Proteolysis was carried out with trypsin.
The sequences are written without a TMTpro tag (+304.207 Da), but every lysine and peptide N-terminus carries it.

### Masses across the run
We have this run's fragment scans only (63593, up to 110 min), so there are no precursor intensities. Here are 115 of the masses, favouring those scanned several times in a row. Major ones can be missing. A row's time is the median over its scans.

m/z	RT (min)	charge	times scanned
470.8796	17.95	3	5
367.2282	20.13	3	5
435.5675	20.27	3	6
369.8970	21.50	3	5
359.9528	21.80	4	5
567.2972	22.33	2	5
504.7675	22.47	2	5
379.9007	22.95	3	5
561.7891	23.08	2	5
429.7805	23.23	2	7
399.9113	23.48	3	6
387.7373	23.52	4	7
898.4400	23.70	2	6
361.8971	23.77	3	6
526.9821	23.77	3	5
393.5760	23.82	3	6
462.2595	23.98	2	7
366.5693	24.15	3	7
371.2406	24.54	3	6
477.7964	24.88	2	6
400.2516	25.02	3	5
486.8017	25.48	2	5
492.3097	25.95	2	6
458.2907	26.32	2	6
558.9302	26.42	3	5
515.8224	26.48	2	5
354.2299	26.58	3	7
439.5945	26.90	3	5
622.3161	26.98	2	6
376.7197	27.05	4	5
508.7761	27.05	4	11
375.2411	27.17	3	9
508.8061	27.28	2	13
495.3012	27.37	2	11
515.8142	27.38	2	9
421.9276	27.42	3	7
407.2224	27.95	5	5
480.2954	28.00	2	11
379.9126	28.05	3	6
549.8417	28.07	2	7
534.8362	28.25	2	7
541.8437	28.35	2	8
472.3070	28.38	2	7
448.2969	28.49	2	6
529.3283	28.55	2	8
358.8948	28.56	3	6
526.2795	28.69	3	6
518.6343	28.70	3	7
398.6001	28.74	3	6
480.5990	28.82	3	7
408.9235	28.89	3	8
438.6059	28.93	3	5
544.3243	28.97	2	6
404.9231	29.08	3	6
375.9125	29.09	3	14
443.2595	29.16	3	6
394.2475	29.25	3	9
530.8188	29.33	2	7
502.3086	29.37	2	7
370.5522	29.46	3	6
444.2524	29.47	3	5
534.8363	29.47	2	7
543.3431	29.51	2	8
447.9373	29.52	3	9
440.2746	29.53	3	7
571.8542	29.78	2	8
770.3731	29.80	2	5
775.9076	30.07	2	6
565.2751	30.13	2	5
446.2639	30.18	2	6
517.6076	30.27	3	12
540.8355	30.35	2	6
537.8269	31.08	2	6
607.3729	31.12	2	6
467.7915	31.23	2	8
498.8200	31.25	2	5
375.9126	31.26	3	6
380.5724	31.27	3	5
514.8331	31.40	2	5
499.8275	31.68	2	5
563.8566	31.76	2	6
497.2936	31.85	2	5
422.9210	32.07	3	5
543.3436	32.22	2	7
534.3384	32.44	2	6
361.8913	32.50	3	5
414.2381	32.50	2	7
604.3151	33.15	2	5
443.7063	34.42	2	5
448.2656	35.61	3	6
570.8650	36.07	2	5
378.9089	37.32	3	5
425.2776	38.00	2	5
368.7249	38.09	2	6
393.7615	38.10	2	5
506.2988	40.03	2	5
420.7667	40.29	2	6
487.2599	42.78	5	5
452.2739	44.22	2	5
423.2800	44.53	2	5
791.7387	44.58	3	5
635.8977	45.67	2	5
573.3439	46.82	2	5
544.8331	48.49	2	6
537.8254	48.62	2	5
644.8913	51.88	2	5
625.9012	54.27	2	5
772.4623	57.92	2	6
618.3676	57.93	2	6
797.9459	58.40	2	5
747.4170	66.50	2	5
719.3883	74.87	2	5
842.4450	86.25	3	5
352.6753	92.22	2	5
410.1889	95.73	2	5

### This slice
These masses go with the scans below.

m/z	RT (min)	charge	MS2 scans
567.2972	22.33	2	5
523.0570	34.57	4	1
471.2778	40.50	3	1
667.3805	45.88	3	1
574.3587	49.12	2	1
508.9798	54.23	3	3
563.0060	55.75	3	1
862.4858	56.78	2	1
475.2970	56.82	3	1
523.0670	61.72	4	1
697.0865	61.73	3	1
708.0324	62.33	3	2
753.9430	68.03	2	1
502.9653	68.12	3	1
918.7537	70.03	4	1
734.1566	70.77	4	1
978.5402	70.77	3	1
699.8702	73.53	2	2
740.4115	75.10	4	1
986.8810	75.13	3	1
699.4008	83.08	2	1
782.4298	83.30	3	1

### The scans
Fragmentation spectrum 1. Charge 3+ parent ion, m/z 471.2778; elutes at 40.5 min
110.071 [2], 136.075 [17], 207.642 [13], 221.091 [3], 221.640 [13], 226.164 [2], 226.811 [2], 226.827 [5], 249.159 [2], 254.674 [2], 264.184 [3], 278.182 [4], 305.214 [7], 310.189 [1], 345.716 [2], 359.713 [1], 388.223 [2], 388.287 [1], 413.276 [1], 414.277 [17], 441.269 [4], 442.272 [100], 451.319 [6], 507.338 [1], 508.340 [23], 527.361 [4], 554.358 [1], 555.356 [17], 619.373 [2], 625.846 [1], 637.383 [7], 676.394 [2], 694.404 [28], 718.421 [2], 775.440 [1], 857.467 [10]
Best hit: HIYGEGK
Assignment confidence: firm
Fragment ions: 110.071 imm H, 136.075 imm Y, 221.091 int. YG, 221.640 b1^2, 226.164 y1^2, 254.674 y2^2, 278.182 b2^2, 305.214 cleaved tag, 310.189 y3-18^2, 359.713 b3^2, 388.223 b4^2, 414.277 a1, 442.272 b1, 451.319 y1, 508.340 y2, 527.361 a2, 555.356 b2, 619.373 y3-18, 637.383 y3, 676.394 y4-18, 694.404 y4, 718.421 b3, 775.440 b4, 857.467 y5

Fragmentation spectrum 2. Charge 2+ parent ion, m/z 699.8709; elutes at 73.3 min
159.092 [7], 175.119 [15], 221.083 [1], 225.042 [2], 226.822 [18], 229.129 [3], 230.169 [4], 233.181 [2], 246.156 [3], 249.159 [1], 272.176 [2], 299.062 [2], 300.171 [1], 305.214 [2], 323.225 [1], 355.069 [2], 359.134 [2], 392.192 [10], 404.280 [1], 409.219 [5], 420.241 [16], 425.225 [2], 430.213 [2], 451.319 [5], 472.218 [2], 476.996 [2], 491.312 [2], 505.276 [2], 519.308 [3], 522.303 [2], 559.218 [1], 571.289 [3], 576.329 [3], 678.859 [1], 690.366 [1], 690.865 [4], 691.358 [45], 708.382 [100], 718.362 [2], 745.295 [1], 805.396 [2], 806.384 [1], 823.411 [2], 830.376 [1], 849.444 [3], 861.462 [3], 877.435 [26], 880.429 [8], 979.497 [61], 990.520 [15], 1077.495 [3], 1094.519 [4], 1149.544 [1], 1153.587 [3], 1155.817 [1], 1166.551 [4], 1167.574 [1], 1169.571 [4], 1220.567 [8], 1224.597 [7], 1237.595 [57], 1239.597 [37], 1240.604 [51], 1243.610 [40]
Best hit: DVGDWLYAR
Assignment confidence: firm
Fragment ions: 159.092 imm W, 175.119 y1, 229.129 y2-17, 246.156 y2, 272.176 int. WL-28, 300.171 int. WL, 305.214 cleaved tag, 359.134 int. GDW, 392.192 y3-17, 409.219 y3, 420.241 b1, 472.218 int. GDWL, 491.312 a2, 505.276 y4-17, 519.308 b2, 522.303 y4, 576.329 b3, 690.865 precursor-18^2, 691.358 b4, 708.382 y5, 805.396 y6-18, 806.384 y6-17, 823.411 y6, 849.444 a5, 877.435 b5, 880.429 y7, 979.497 y8, 990.520 b6, 1153.587 b7

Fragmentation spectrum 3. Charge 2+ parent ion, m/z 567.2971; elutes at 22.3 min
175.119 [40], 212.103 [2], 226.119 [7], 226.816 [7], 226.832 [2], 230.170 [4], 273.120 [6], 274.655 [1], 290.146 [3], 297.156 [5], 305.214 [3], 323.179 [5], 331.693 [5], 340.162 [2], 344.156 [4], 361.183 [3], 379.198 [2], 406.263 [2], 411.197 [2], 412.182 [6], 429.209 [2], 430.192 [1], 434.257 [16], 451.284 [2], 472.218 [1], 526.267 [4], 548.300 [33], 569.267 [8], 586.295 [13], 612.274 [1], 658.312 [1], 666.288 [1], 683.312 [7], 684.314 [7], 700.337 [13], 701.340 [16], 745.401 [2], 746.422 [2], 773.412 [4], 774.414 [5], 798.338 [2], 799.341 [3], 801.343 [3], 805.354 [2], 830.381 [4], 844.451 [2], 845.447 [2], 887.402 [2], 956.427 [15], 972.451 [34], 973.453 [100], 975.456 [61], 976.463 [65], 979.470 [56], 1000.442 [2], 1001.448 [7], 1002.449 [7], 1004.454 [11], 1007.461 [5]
Best hit: ENPQADR
Assignment confidence: firm
Fragment ions: 175.119 y1, 273.120 y2-17, 290.146 y2, 297.156 int. PQA, 305.214 cleaved tag, 340.162 int. NPQ, 344.156 y3-17, 361.183 y3, 406.263 a1, 411.197 int. NPQA, 412.182 int. PQAD, 434.257 b1, 472.218 y4-17, 548.300 b2, 569.267 y5-17, 586.295 y5, 683.312 y6-17, 700.337 y6, 773.412 b4, 844.451 b5

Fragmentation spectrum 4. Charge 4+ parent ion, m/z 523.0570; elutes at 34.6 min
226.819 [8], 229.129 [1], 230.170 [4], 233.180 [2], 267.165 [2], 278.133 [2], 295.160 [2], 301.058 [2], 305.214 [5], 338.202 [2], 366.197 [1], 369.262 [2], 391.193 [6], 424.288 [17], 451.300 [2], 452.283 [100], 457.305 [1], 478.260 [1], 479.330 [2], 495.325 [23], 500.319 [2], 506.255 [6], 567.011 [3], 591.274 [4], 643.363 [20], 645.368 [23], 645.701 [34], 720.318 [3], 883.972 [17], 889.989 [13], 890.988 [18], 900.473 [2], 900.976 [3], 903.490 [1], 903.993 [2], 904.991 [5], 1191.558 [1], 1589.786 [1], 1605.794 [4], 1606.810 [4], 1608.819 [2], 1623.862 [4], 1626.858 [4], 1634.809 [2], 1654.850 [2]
Best hit: KAKEEAESER
Assignment confidence: good
Fragment ions: 305.214 cleaved tag, 369.262 b1^2, 391.193 y3, 457.305 b4^3, 500.319 b5^3, 567.011 b7^3, 591.274 y5, 720.318 y6

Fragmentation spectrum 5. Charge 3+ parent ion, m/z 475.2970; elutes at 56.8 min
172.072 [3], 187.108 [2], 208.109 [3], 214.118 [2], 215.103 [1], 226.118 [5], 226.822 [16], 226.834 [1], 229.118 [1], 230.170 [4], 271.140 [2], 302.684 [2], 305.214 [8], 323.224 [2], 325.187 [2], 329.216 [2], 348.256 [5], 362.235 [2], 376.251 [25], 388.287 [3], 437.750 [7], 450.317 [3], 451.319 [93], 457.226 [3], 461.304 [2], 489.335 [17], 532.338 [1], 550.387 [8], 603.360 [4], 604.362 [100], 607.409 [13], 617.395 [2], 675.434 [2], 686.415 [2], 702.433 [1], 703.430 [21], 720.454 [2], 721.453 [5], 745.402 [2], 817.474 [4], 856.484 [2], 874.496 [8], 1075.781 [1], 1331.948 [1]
Best hit: AIDVNGVK
Assignment confidence: firm
Fragment ions: 172.072 int. NG, 187.108 int. DV-28, 214.118 int. VN, 215.103 int. DV, 229.118 int. ID, 271.140 int. VNG, 305.214 cleaved tag, 348.256 a1, 376.251 b1, 451.319 y1, 489.335 b2, 550.387 y2, 604.362 b3, 607.409 y3, 675.434 a4, 703.430 b4, 721.453 y4, 817.474 b5, 856.484 b6-18, 874.496 b6

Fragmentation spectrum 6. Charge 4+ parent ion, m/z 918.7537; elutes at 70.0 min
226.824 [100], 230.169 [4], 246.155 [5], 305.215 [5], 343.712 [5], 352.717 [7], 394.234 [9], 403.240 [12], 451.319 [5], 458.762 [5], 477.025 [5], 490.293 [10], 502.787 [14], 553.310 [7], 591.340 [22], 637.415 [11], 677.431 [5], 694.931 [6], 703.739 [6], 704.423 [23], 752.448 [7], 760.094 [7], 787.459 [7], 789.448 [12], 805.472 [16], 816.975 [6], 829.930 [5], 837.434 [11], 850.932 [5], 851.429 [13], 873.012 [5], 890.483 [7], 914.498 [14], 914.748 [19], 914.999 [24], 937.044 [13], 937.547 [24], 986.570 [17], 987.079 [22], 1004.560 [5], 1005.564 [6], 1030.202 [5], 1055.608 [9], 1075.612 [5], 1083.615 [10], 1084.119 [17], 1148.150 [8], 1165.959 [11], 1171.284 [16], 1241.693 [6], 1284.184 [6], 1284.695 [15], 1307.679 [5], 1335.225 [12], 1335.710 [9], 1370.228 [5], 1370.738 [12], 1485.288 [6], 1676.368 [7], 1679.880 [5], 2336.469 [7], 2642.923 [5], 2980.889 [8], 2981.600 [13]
Best hit: GQTLTQATSDAQGHVQLENDKNAALLLAR
Assignment confidence: firm
Fragment ions: 246.155 y2, 305.215 cleaved tag, 490.293 b2, 591.340 b3, 637.415 y9^2, 694.931 y10^2, 703.739 y16^3, 704.423 b4, 787.459 b5-18, 805.472 b5, 850.932 b14^2, 873.012 y13^2, 914.498 precursor-17^4, 914.748 precursor-17^4 isotope, 914.999 precursor-17^4 2nd isotope, 937.044 y14^2, 937.547 y14^2 isotope, 986.570 y15^2, 987.079 y15^2 isotope, 1004.560 b7, 1005.564 b7 isotope, 1083.615 y17^2, 1084.119 y17^2 isotope, 1284.184 y21^2, 1284.695 y21^2 isotope, 1307.679 b10, 1370.228 y23^2, 1370.738 y23^2 isotope

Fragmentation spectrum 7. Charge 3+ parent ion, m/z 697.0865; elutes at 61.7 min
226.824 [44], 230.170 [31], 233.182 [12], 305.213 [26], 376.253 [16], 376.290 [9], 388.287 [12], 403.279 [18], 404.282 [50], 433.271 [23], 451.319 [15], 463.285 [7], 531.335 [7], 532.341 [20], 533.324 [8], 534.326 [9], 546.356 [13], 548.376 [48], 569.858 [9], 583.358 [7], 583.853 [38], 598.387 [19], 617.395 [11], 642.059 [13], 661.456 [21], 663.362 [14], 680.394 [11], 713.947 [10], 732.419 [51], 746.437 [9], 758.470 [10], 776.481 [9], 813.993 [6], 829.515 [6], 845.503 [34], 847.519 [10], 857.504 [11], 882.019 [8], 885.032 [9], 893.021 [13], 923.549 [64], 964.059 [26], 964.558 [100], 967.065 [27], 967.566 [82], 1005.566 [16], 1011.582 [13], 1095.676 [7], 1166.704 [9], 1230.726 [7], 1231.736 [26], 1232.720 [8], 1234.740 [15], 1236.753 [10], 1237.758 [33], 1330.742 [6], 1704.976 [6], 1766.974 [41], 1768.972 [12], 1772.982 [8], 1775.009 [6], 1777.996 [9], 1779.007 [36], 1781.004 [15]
Best hit: ASAEKAPEVKF
Assignment confidence: firm
Fragment ions: 305.213 cleaved tag, 376.253 b1, 463.285 b2, 534.326 b3, 583.853 b6^2, 598.387 y2, 663.362 b4, 713.947 y7^2, 746.437 b9^2, 813.993 y9^2, 857.504 y10^2, 923.549 y5, 1095.676 b5, 1166.704 b6
Likely also present: QLADLPK, 2+, precursor 696.94. Ions: 451.319 y1, 546.356 b2, 548.376 y2, 617.395 b3, 661.456 y3, 732.419 b4, 776.481 y4, 845.503 b5, 847.519 y5

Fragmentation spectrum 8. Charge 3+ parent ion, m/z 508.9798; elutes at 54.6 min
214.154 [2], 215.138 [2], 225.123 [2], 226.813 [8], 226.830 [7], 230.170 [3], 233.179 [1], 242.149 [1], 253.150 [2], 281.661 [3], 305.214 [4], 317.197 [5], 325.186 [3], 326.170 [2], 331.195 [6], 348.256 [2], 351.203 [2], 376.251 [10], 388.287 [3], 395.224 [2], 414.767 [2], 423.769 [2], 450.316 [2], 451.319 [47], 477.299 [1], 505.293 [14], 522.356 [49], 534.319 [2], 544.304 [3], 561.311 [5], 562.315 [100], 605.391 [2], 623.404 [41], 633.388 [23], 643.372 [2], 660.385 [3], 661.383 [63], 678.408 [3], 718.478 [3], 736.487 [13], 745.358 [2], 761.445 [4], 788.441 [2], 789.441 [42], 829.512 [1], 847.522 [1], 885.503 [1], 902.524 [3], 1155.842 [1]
Best hit: AQ(deam)GVQLTAK
Assignment confidence: firm
Fragment ions: 214.154 int. QL-28, 215.138 int. LT, 242.149 int. QL, 305.214 cleaved tag, 348.256 a1, 376.251 b1, 423.769 y5-18^2, 451.319 y1, 477.299 a2, 505.293 b2, 522.356 y2, 534.319 a3, 544.304 b3-18, 562.315 b3, 605.391 y3-18, 623.404 y3, 633.388 a4, 643.372 b4-18, 661.383 b4, 718.478 y4-18, 736.487 y4, 761.445 a5, 789.441 b5, 847.522 y5-17, 885.503 b6-17, 902.524 b6

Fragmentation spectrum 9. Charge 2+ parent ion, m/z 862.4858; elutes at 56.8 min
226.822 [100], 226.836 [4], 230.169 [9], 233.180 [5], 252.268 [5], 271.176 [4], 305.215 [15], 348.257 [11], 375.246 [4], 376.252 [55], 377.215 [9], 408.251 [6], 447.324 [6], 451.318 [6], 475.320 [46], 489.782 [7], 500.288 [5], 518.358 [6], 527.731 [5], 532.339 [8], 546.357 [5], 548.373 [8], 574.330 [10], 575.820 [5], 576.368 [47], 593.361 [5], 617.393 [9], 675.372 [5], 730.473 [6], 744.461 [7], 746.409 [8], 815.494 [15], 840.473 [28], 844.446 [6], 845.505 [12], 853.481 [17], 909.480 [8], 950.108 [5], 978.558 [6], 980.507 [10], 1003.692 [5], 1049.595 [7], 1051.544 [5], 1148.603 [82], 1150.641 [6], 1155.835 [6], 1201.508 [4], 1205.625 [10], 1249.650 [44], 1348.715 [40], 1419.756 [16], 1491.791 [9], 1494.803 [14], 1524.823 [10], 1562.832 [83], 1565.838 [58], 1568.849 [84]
Best hit: AVTPAAYATGQTLR
Assignment confidence: firm
Fragment ions: 271.176 y2-17, 305.215 cleaved tag, 348.257 a1, 376.252 b1, 447.324 a2, 475.320 b2, 500.288 y4-17, 548.373 a3, 574.330 y5, 576.368 b3, 675.372 y6, 744.461 b5, 746.409 y7, 815.494 b6, 853.481 precursor-18^2, 909.480 y8, 978.558 b7, 980.507 y9, 1049.595 b8, 1051.544 y10, 1148.603 y11, 1150.641 b9, 1249.650 y12, 1348.715 y13, 1419.756 b12-17

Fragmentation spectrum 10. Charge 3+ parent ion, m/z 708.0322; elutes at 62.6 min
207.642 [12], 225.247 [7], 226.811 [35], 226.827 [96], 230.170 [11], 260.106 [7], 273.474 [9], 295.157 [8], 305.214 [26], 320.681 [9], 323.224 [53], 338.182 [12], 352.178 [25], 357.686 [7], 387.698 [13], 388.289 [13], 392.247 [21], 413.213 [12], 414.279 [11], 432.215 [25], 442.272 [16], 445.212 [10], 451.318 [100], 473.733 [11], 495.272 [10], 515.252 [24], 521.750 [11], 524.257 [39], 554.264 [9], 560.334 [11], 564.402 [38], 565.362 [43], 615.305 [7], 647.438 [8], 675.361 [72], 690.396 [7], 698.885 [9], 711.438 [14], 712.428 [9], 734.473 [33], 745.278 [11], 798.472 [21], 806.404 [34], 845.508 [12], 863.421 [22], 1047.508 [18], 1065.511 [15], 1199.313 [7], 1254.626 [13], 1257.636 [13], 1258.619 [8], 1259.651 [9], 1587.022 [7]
Best hit: SPADMGTTMQSM(ox)LK
Assignment confidence: firm
Fragment ions: 305.214 cleaved tag, 392.247 b1, 451.318 y1, 560.334 b3, 564.402 y2, 647.438 y3-64, 675.361 b4, 711.438 y3, 734.473 y4-64, 798.472 y4, 806.404 b5, 863.421 b6, 1047.508 b8-18, 1065.511 b8, 1259.651 y8

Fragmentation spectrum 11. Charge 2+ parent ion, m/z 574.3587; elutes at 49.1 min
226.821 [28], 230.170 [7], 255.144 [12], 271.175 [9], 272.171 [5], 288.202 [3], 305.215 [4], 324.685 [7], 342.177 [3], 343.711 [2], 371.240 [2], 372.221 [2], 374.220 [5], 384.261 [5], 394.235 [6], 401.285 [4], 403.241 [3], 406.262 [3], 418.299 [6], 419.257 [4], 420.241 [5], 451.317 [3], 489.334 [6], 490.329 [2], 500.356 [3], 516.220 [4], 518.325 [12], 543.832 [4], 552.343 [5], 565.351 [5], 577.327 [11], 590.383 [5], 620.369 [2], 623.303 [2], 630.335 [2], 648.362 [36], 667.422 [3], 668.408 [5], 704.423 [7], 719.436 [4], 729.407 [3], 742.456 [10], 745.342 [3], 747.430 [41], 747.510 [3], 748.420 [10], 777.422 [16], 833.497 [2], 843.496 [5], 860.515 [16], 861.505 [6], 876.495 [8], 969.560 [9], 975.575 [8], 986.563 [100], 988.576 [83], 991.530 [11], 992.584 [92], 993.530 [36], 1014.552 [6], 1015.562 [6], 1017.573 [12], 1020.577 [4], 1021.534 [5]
Best hit: TGNAVILR
Assignment confidence: firm
Fragment ions: 271.175 y2-17, 288.202 y2, 305.215 cleaved tag, 342.177 int. GNAV, 384.261 y3-17, 401.285 y3, 406.262 b1, 500.356 y4, 565.351 precursor-18^2, 577.327 b3, 620.369 a4, 648.362 b4, 668.408 y6-17, 719.436 a5, 742.456 y7, 747.430 b5, 843.496 b6-17, 860.515 b6
Likely also present: NVMQVPR, 2+, precursor 574.33. Ions: 272.171 y2, 371.240 y3, 518.325 b2, 630.335 y5, 729.407 y6, 777.422 b4, 876.495 b5

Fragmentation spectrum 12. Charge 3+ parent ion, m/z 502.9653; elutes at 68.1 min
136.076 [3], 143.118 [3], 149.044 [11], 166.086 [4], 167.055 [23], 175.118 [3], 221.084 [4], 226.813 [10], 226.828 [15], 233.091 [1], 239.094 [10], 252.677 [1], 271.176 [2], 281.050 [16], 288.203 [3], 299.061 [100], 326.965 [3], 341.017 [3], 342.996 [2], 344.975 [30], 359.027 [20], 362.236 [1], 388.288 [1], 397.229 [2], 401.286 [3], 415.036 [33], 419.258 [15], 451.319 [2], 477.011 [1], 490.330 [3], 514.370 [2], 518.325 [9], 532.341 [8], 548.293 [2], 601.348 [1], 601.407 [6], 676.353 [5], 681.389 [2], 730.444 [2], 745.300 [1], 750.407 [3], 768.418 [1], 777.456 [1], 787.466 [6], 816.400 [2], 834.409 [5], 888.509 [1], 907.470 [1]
Best hit: GGISTGESILLR
Assignment confidence: good
Fragment ions: 175.118 y1, 271.176 y2-17, 288.203 y2, 362.236 b1, 401.286 y3, 419.258 b2, 514.370 y4, 532.341 b3, 601.407 y5, 730.444 y6, 787.466 y7, 888.509 y8

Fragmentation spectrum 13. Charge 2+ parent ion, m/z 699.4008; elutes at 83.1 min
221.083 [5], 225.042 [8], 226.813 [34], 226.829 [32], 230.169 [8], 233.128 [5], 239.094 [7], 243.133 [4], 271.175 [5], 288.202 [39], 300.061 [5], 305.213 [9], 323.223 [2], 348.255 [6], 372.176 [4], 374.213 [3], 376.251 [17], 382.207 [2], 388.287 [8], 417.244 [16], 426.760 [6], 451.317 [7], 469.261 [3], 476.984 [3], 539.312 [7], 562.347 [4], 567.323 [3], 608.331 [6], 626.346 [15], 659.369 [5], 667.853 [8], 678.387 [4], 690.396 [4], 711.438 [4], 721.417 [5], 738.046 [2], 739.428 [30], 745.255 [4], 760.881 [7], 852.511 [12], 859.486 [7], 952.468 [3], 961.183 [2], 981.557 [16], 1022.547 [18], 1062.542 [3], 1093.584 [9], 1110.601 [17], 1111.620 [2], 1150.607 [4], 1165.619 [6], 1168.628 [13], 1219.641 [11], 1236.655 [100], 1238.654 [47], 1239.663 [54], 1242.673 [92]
Best hit: AYSLLEQ(deam)LR
Assignment confidence: firm
Fragment ions: 271.175 y2-17, 288.202 y2, 305.213 cleaved tag, 348.255 a1, 372.176 int. LEQ(deam), 376.251 b1, 417.244 y3, 539.312 b2, 608.331 b3-18, 626.346 b3, 659.369 y5, 690.396 precursor-18^2, 711.438 a4, 721.417 b4-18, 739.428 b4, 852.511 b5, 859.486 y7, 981.557 b6, 1022.547 y8, 1110.601 b7

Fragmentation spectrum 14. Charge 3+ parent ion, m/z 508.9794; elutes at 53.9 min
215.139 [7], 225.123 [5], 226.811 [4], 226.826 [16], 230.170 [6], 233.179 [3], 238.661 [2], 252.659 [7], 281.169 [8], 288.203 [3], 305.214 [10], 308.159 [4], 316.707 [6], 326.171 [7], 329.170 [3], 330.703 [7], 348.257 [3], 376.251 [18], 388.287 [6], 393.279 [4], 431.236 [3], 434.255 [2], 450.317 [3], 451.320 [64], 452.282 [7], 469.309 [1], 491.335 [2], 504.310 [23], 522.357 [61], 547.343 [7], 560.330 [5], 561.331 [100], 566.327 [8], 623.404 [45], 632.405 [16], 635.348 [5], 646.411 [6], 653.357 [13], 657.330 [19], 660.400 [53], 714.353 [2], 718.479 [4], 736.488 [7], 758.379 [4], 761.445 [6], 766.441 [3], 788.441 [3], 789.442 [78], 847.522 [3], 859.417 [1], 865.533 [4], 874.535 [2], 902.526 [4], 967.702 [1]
The same precursor as scan 8. A modification may sit on another residue here, which would move the fragments between the two sites. The peaks in common include scan 8's b1, b5, b6, y1, y2, y3 and y4.
Best hit: AQGVQ(deam)LTAK
Assignment confidence: firm
Fragment ions: 215.139 int. LT, 305.214 cleaved tag, 348.257 a1, 376.251 b1, 451.320 y1, 504.310 b2, 522.357 y2, 561.331 b3, 623.404 y3, 632.405 a4, 660.400 b4, 718.479 y4-18, 736.488 y4, 761.445 a5, 789.442 b5, 847.522 y5-18, 865.533 y5, 874.535 a6, 902.526 b6

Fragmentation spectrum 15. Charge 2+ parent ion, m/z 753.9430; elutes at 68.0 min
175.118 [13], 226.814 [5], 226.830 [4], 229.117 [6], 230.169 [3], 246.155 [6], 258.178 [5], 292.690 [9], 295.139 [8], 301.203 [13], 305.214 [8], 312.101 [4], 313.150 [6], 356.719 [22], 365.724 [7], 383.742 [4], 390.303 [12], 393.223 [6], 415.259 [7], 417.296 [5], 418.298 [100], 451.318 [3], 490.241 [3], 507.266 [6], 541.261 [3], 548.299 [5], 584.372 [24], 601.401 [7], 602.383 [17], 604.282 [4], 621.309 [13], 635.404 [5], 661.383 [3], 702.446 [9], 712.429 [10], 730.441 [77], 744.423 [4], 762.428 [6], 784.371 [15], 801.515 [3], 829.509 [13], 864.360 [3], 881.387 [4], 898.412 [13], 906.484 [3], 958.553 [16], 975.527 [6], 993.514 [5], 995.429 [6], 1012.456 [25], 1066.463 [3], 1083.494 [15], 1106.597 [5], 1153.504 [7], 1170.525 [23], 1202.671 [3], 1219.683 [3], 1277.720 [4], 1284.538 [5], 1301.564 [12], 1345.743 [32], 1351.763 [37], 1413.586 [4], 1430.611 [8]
The same neutral mass as scan 12, in a different charge state and at about the same time. Recurring here: scan 12's y1, y5 and y6.
Best hit: GGISTGESILLR
Assignment confidence: firm
Fragment ions: 175.118 y1, 305.214 cleaved tag, 356.719 y6-18^2, 365.724 y6^2, 584.372 y5-17, 601.401 y5, 712.429 y6-18, 730.441 y6, 906.484 b7, 993.514 b8, 1106.597 b9, 1219.683 b10

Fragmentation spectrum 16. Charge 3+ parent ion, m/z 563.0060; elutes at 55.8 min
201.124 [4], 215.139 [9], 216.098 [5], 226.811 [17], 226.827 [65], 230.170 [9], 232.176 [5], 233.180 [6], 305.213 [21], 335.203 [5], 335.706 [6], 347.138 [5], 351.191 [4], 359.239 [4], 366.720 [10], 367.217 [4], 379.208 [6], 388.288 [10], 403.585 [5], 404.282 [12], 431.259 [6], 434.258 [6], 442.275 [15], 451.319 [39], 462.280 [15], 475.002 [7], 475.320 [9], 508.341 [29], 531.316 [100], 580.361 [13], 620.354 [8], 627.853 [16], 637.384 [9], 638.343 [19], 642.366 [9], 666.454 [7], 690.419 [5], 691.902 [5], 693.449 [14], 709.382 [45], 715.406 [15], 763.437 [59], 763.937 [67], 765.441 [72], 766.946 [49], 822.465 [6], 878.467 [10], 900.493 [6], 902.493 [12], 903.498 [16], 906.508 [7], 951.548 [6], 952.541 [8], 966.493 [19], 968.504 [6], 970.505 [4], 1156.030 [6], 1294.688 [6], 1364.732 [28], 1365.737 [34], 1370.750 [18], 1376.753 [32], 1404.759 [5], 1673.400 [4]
Best hit: VGDRYVLEK
Assignment confidence: good
Fragment ions: 305.213 cleaved tag, 366.720 b4^2, 404.282 b1, 451.319 y1, 580.361 y2, 642.366 y8^2, 693.449 y3, 715.406 b4-17, 878.467 b5-17

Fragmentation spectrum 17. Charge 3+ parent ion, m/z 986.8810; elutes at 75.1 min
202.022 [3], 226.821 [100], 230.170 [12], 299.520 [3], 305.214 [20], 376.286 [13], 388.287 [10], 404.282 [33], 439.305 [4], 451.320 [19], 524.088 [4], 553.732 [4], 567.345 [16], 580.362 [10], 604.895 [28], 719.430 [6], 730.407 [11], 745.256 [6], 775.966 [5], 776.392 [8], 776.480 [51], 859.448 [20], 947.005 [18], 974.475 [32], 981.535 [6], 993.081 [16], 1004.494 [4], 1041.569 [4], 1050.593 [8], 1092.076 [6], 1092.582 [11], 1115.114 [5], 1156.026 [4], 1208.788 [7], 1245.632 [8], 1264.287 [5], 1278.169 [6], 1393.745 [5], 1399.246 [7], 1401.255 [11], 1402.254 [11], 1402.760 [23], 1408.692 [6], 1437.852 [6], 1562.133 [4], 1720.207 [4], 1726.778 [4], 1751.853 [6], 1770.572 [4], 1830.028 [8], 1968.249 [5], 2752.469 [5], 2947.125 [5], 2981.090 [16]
Best hit: VYYEN(deam)GTLYINDKPVEK
Assignment confidence: firm
Fragment ions: 305.214 cleaved tag, 376.286 a1, 404.282 b1, 451.320 y1, 567.345 b2, 580.362 y2, 604.895 y5^2, 719.430 y7^2, 730.407 b3, 775.966 y8^2, 776.480 y4, 859.448 b4, 974.475 b5, 993.081 y12^2, 1050.593 y13^2, 1092.076 b13^2, 1092.582 b13^2 isotope, 1115.114 y14^2, 1208.788 y5, 1245.632 b8, 1278.169 y16^2, 1408.692 b9, 1437.852 y7

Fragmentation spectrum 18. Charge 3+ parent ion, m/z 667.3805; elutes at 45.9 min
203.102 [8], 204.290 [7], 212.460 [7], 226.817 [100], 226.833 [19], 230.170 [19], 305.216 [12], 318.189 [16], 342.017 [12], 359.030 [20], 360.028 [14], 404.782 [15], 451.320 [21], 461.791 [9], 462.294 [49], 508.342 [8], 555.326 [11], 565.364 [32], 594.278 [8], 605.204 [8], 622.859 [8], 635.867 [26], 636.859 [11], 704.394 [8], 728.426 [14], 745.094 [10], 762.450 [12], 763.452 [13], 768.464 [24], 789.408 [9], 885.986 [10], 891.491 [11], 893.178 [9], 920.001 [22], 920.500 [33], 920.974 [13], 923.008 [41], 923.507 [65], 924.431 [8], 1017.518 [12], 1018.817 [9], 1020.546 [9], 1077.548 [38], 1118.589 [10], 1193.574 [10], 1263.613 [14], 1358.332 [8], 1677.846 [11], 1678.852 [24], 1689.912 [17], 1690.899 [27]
Best hit: KAN(deam)GEYYGGK
Assignment confidence: firm
Fragment ions: 305.216 cleaved tag, 404.782 b2^2, 451.320 y1, 462.294 b3^2, 508.342 y2, 555.326 b5^2, 565.364 y3, 636.859 b6^2, 728.426 y4, 891.491 y5, 1077.548 y7, 1263.613 y9

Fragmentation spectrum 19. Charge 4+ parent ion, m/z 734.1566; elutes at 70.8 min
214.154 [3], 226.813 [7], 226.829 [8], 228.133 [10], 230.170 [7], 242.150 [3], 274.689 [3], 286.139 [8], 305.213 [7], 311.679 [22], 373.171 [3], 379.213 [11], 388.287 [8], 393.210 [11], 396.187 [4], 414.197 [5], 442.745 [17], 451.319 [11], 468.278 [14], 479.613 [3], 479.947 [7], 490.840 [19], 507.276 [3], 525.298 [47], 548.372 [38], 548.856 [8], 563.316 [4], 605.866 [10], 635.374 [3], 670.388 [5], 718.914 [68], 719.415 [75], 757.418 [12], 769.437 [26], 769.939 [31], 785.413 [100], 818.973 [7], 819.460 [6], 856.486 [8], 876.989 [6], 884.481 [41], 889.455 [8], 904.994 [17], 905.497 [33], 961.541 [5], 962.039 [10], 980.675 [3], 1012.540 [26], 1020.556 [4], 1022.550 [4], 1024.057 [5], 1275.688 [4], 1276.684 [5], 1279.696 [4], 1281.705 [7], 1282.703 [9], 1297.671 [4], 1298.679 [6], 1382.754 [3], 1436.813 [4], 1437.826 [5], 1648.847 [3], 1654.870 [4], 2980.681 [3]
Best hit: YGPYVQLGDVTPEDDKPK
Assignment confidence: firm
Fragment ions: 214.154 int. QL-28, 228.133 int. VQ, 242.150 int. QL, 274.689 y2^2, 286.139 int. LGD, 305.213 cleaved tag, 373.171 int. GDVT, 414.197 int. QLGD, 451.319 y1, 468.278 b1, 479.613 y7^3, 490.840 y3^2, 525.298 b2, 548.372 y2, 605.866 y5^2, 670.388 y6^2, 718.914 y7^2, 719.415 y7^2 isotope, 757.418 a4, 769.437 y8^2, 769.939 y8^2 isotope, 785.413 b4, 818.973 y9^2, 856.486 a5, 884.481 b5, 889.455 int. PEDDK, 904.994 y11^2, 905.497 y11^2 isotope, 961.541 y12^2, 962.039 y12^2 isotope, 980.675 y3, 1012.540 b6, 1297.671 b9, 1298.679 b9 isotope, 1436.813 y7, 1437.826 y7 isotope

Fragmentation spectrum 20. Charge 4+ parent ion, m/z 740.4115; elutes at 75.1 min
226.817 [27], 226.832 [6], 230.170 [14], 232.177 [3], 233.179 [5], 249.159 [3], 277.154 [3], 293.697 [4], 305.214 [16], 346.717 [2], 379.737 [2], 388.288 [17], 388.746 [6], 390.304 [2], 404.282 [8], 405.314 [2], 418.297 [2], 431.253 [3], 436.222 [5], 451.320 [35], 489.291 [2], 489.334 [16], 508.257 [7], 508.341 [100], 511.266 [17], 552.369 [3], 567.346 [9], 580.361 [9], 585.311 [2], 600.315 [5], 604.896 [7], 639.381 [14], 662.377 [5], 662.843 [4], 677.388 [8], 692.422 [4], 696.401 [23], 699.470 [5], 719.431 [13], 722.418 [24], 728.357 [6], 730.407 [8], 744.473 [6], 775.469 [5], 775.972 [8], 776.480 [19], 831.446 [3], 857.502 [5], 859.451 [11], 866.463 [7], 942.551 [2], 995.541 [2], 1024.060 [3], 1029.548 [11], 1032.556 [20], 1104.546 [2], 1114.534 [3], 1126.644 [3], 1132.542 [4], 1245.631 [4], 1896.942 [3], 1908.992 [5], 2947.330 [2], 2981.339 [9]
The same neutral mass as scan 17, in a different charge state and at about the same time. Shared peaks include that scan's b4, b8, y1, y2, y4, y5^2, y7^2 and y8^2.
Best hit: VYYEN(deam)GTLYINDKPVEK
Assignment confidence: good
Fragment ions: 305.214 cleaved tag, 379.737 y4-18^2, 388.746 y4^2, 404.282 b1, 451.320 y1, 567.346 b2, 580.361 y2, 604.896 y5^2, 662.377 int. NDK, 719.431 y7^2, 730.407 b3, 775.972 y8^2, 776.480 y4, 857.502 y9^2, 859.451 b4, 1104.546 a7, 1114.534 b7-18, 1132.542 b7, 1245.631 b8

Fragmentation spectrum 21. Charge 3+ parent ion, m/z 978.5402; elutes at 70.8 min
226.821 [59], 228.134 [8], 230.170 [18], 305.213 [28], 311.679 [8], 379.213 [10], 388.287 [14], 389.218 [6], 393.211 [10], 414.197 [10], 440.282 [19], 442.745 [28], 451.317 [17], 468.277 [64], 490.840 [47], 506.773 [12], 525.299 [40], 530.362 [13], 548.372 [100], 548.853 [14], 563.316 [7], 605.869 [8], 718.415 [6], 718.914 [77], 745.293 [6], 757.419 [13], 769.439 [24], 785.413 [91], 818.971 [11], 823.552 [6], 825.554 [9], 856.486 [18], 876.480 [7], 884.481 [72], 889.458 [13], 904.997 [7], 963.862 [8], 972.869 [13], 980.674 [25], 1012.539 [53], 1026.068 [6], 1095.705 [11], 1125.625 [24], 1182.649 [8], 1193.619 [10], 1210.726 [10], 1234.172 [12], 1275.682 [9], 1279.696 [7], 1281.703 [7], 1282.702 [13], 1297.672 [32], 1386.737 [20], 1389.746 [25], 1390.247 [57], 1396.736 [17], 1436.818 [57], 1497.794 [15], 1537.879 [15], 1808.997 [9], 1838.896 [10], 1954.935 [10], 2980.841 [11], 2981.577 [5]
Same neutral mass as scan 19, at another charge and at about the same time. The peaks in common include scan 19's y3, y3^2, y5^2, y7, y7^2, y8^2, y9^2 and y11^2.
Best hit: YGPYVQLGDVTPEDDKPK
Assignment confidence: firm
Fragment ions: 228.134 int. VQ, 305.213 cleaved tag, 414.197 int. QLGD, 440.282 a1, 451.317 y1, 468.277 b1, 490.840 y3^2, 525.299 b2, 530.362 y2-18, 548.372 y2, 605.869 y5^2, 718.914 y7^2, 757.419 a4, 769.439 y8^2, 785.413 b4, 818.971 y9^2, 856.486 a5, 876.480 y10^2, 884.481 b5, 889.458 int. PEDDK, 904.997 y11^2, 972.869 precursor-17^3, 980.674 y3, 1012.539 b6, 1095.705 y4, 1125.625 b7, 1182.649 b8, 1193.619 b16^2, 1210.726 y5, 1297.672 b9, 1396.736 b10, 1436.818 y7, 1497.794 b11, 1537.879 y8, 1808.997 y11, 1838.896 b14

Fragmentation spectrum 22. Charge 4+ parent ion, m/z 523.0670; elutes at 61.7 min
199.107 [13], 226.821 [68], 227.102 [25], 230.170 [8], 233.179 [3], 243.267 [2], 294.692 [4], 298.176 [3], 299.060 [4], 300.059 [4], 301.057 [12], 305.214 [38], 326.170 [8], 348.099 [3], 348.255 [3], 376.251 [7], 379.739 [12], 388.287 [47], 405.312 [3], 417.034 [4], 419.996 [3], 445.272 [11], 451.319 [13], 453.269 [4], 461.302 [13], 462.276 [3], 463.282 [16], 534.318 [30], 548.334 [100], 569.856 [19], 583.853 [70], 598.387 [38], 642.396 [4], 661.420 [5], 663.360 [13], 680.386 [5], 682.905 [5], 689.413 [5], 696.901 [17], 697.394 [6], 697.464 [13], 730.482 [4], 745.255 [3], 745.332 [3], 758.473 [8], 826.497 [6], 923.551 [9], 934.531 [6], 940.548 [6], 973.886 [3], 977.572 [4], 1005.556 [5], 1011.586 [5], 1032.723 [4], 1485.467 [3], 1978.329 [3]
The same neutral mass as scan 7, at another charge and at about the same time. Shared peaks include scan 7's b1, b2, b3, b4, b6^2, y2 and y5.
Best hit: ASAEKAPEVKF
Assignment confidence: firm
Fragment ions: 199.107 int. PE-28, 227.102 int. PE, 305.214 cleaved tag, 326.170 int. PEV, 348.255 a1, 376.251 b1, 445.272 b2-18, 453.269 y5-18^2, 462.276 y5^2, 463.282 b2, 534.318 b3, 548.334 b5^2, 583.853 b6^2, 598.387 y2, 661.420 int. EVK, 663.360 b4, 696.901 b8^2, 758.473 int. PEVK, 826.497 y4, 923.551 y5

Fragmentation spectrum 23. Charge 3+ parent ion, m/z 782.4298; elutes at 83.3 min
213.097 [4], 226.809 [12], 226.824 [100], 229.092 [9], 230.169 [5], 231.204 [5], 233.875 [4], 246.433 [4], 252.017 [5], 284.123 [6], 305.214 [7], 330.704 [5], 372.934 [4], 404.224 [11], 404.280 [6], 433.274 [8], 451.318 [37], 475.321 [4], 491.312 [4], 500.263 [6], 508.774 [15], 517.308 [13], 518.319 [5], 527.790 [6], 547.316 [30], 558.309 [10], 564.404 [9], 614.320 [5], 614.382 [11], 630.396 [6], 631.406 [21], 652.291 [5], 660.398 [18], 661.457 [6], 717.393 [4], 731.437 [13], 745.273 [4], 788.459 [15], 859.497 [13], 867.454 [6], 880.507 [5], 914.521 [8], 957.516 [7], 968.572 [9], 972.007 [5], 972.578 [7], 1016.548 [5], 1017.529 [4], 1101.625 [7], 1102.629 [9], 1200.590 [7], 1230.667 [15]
Best hit: QNLQNNVEELQTIITQR
Assignment confidence: firm
Fragment ions: 305.214 cleaved tag, 404.224 y3, 433.274 b1, 517.308 y4, 547.316 b2, 630.396 y5, 660.398 b3, 731.437 y6, 788.459 b4, 859.497 y7, 972.578 y8, 1016.548 b6, 1101.625 y9, 1102.629 y9 isotope, 1230.667 y10

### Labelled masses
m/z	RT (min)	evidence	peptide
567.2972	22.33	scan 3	ENPQADR
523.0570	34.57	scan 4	KAKEEAESER
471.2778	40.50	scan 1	HIYGEGK
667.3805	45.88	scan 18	KAN(deam)GEYYGGK
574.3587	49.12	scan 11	TGNAVILR
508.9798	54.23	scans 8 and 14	AQGVQ(deam)LTAK
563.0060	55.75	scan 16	VGDRYVLEK
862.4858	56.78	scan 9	AVTPAAYATGQTLR
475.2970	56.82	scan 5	AIDVNGVK
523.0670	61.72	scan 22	ASAEKAPEVKF
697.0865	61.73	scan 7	ASAEKAPEVKF
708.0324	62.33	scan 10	SPADMGTTMQSM(ox)LK
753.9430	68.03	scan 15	GGISTGESILLR
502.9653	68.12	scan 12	GGISTGESILLR
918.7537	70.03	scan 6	GQTLTQATSDAQGHVQLENDKNAALLLAR
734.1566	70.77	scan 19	YGPYVQLGDVTPEDDKPK
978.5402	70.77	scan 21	YGPYVQLGDVTPEDDKPK
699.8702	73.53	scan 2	DVGDWLYAR
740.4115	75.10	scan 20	VYYEN(deam)GTLYINDKPVEK
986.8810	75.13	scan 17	VYYEN(deam)GTLYINDKPVEK
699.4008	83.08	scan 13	AYSLLEQ(deam)LR
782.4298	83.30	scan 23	QNLQNNVEELQTIITQR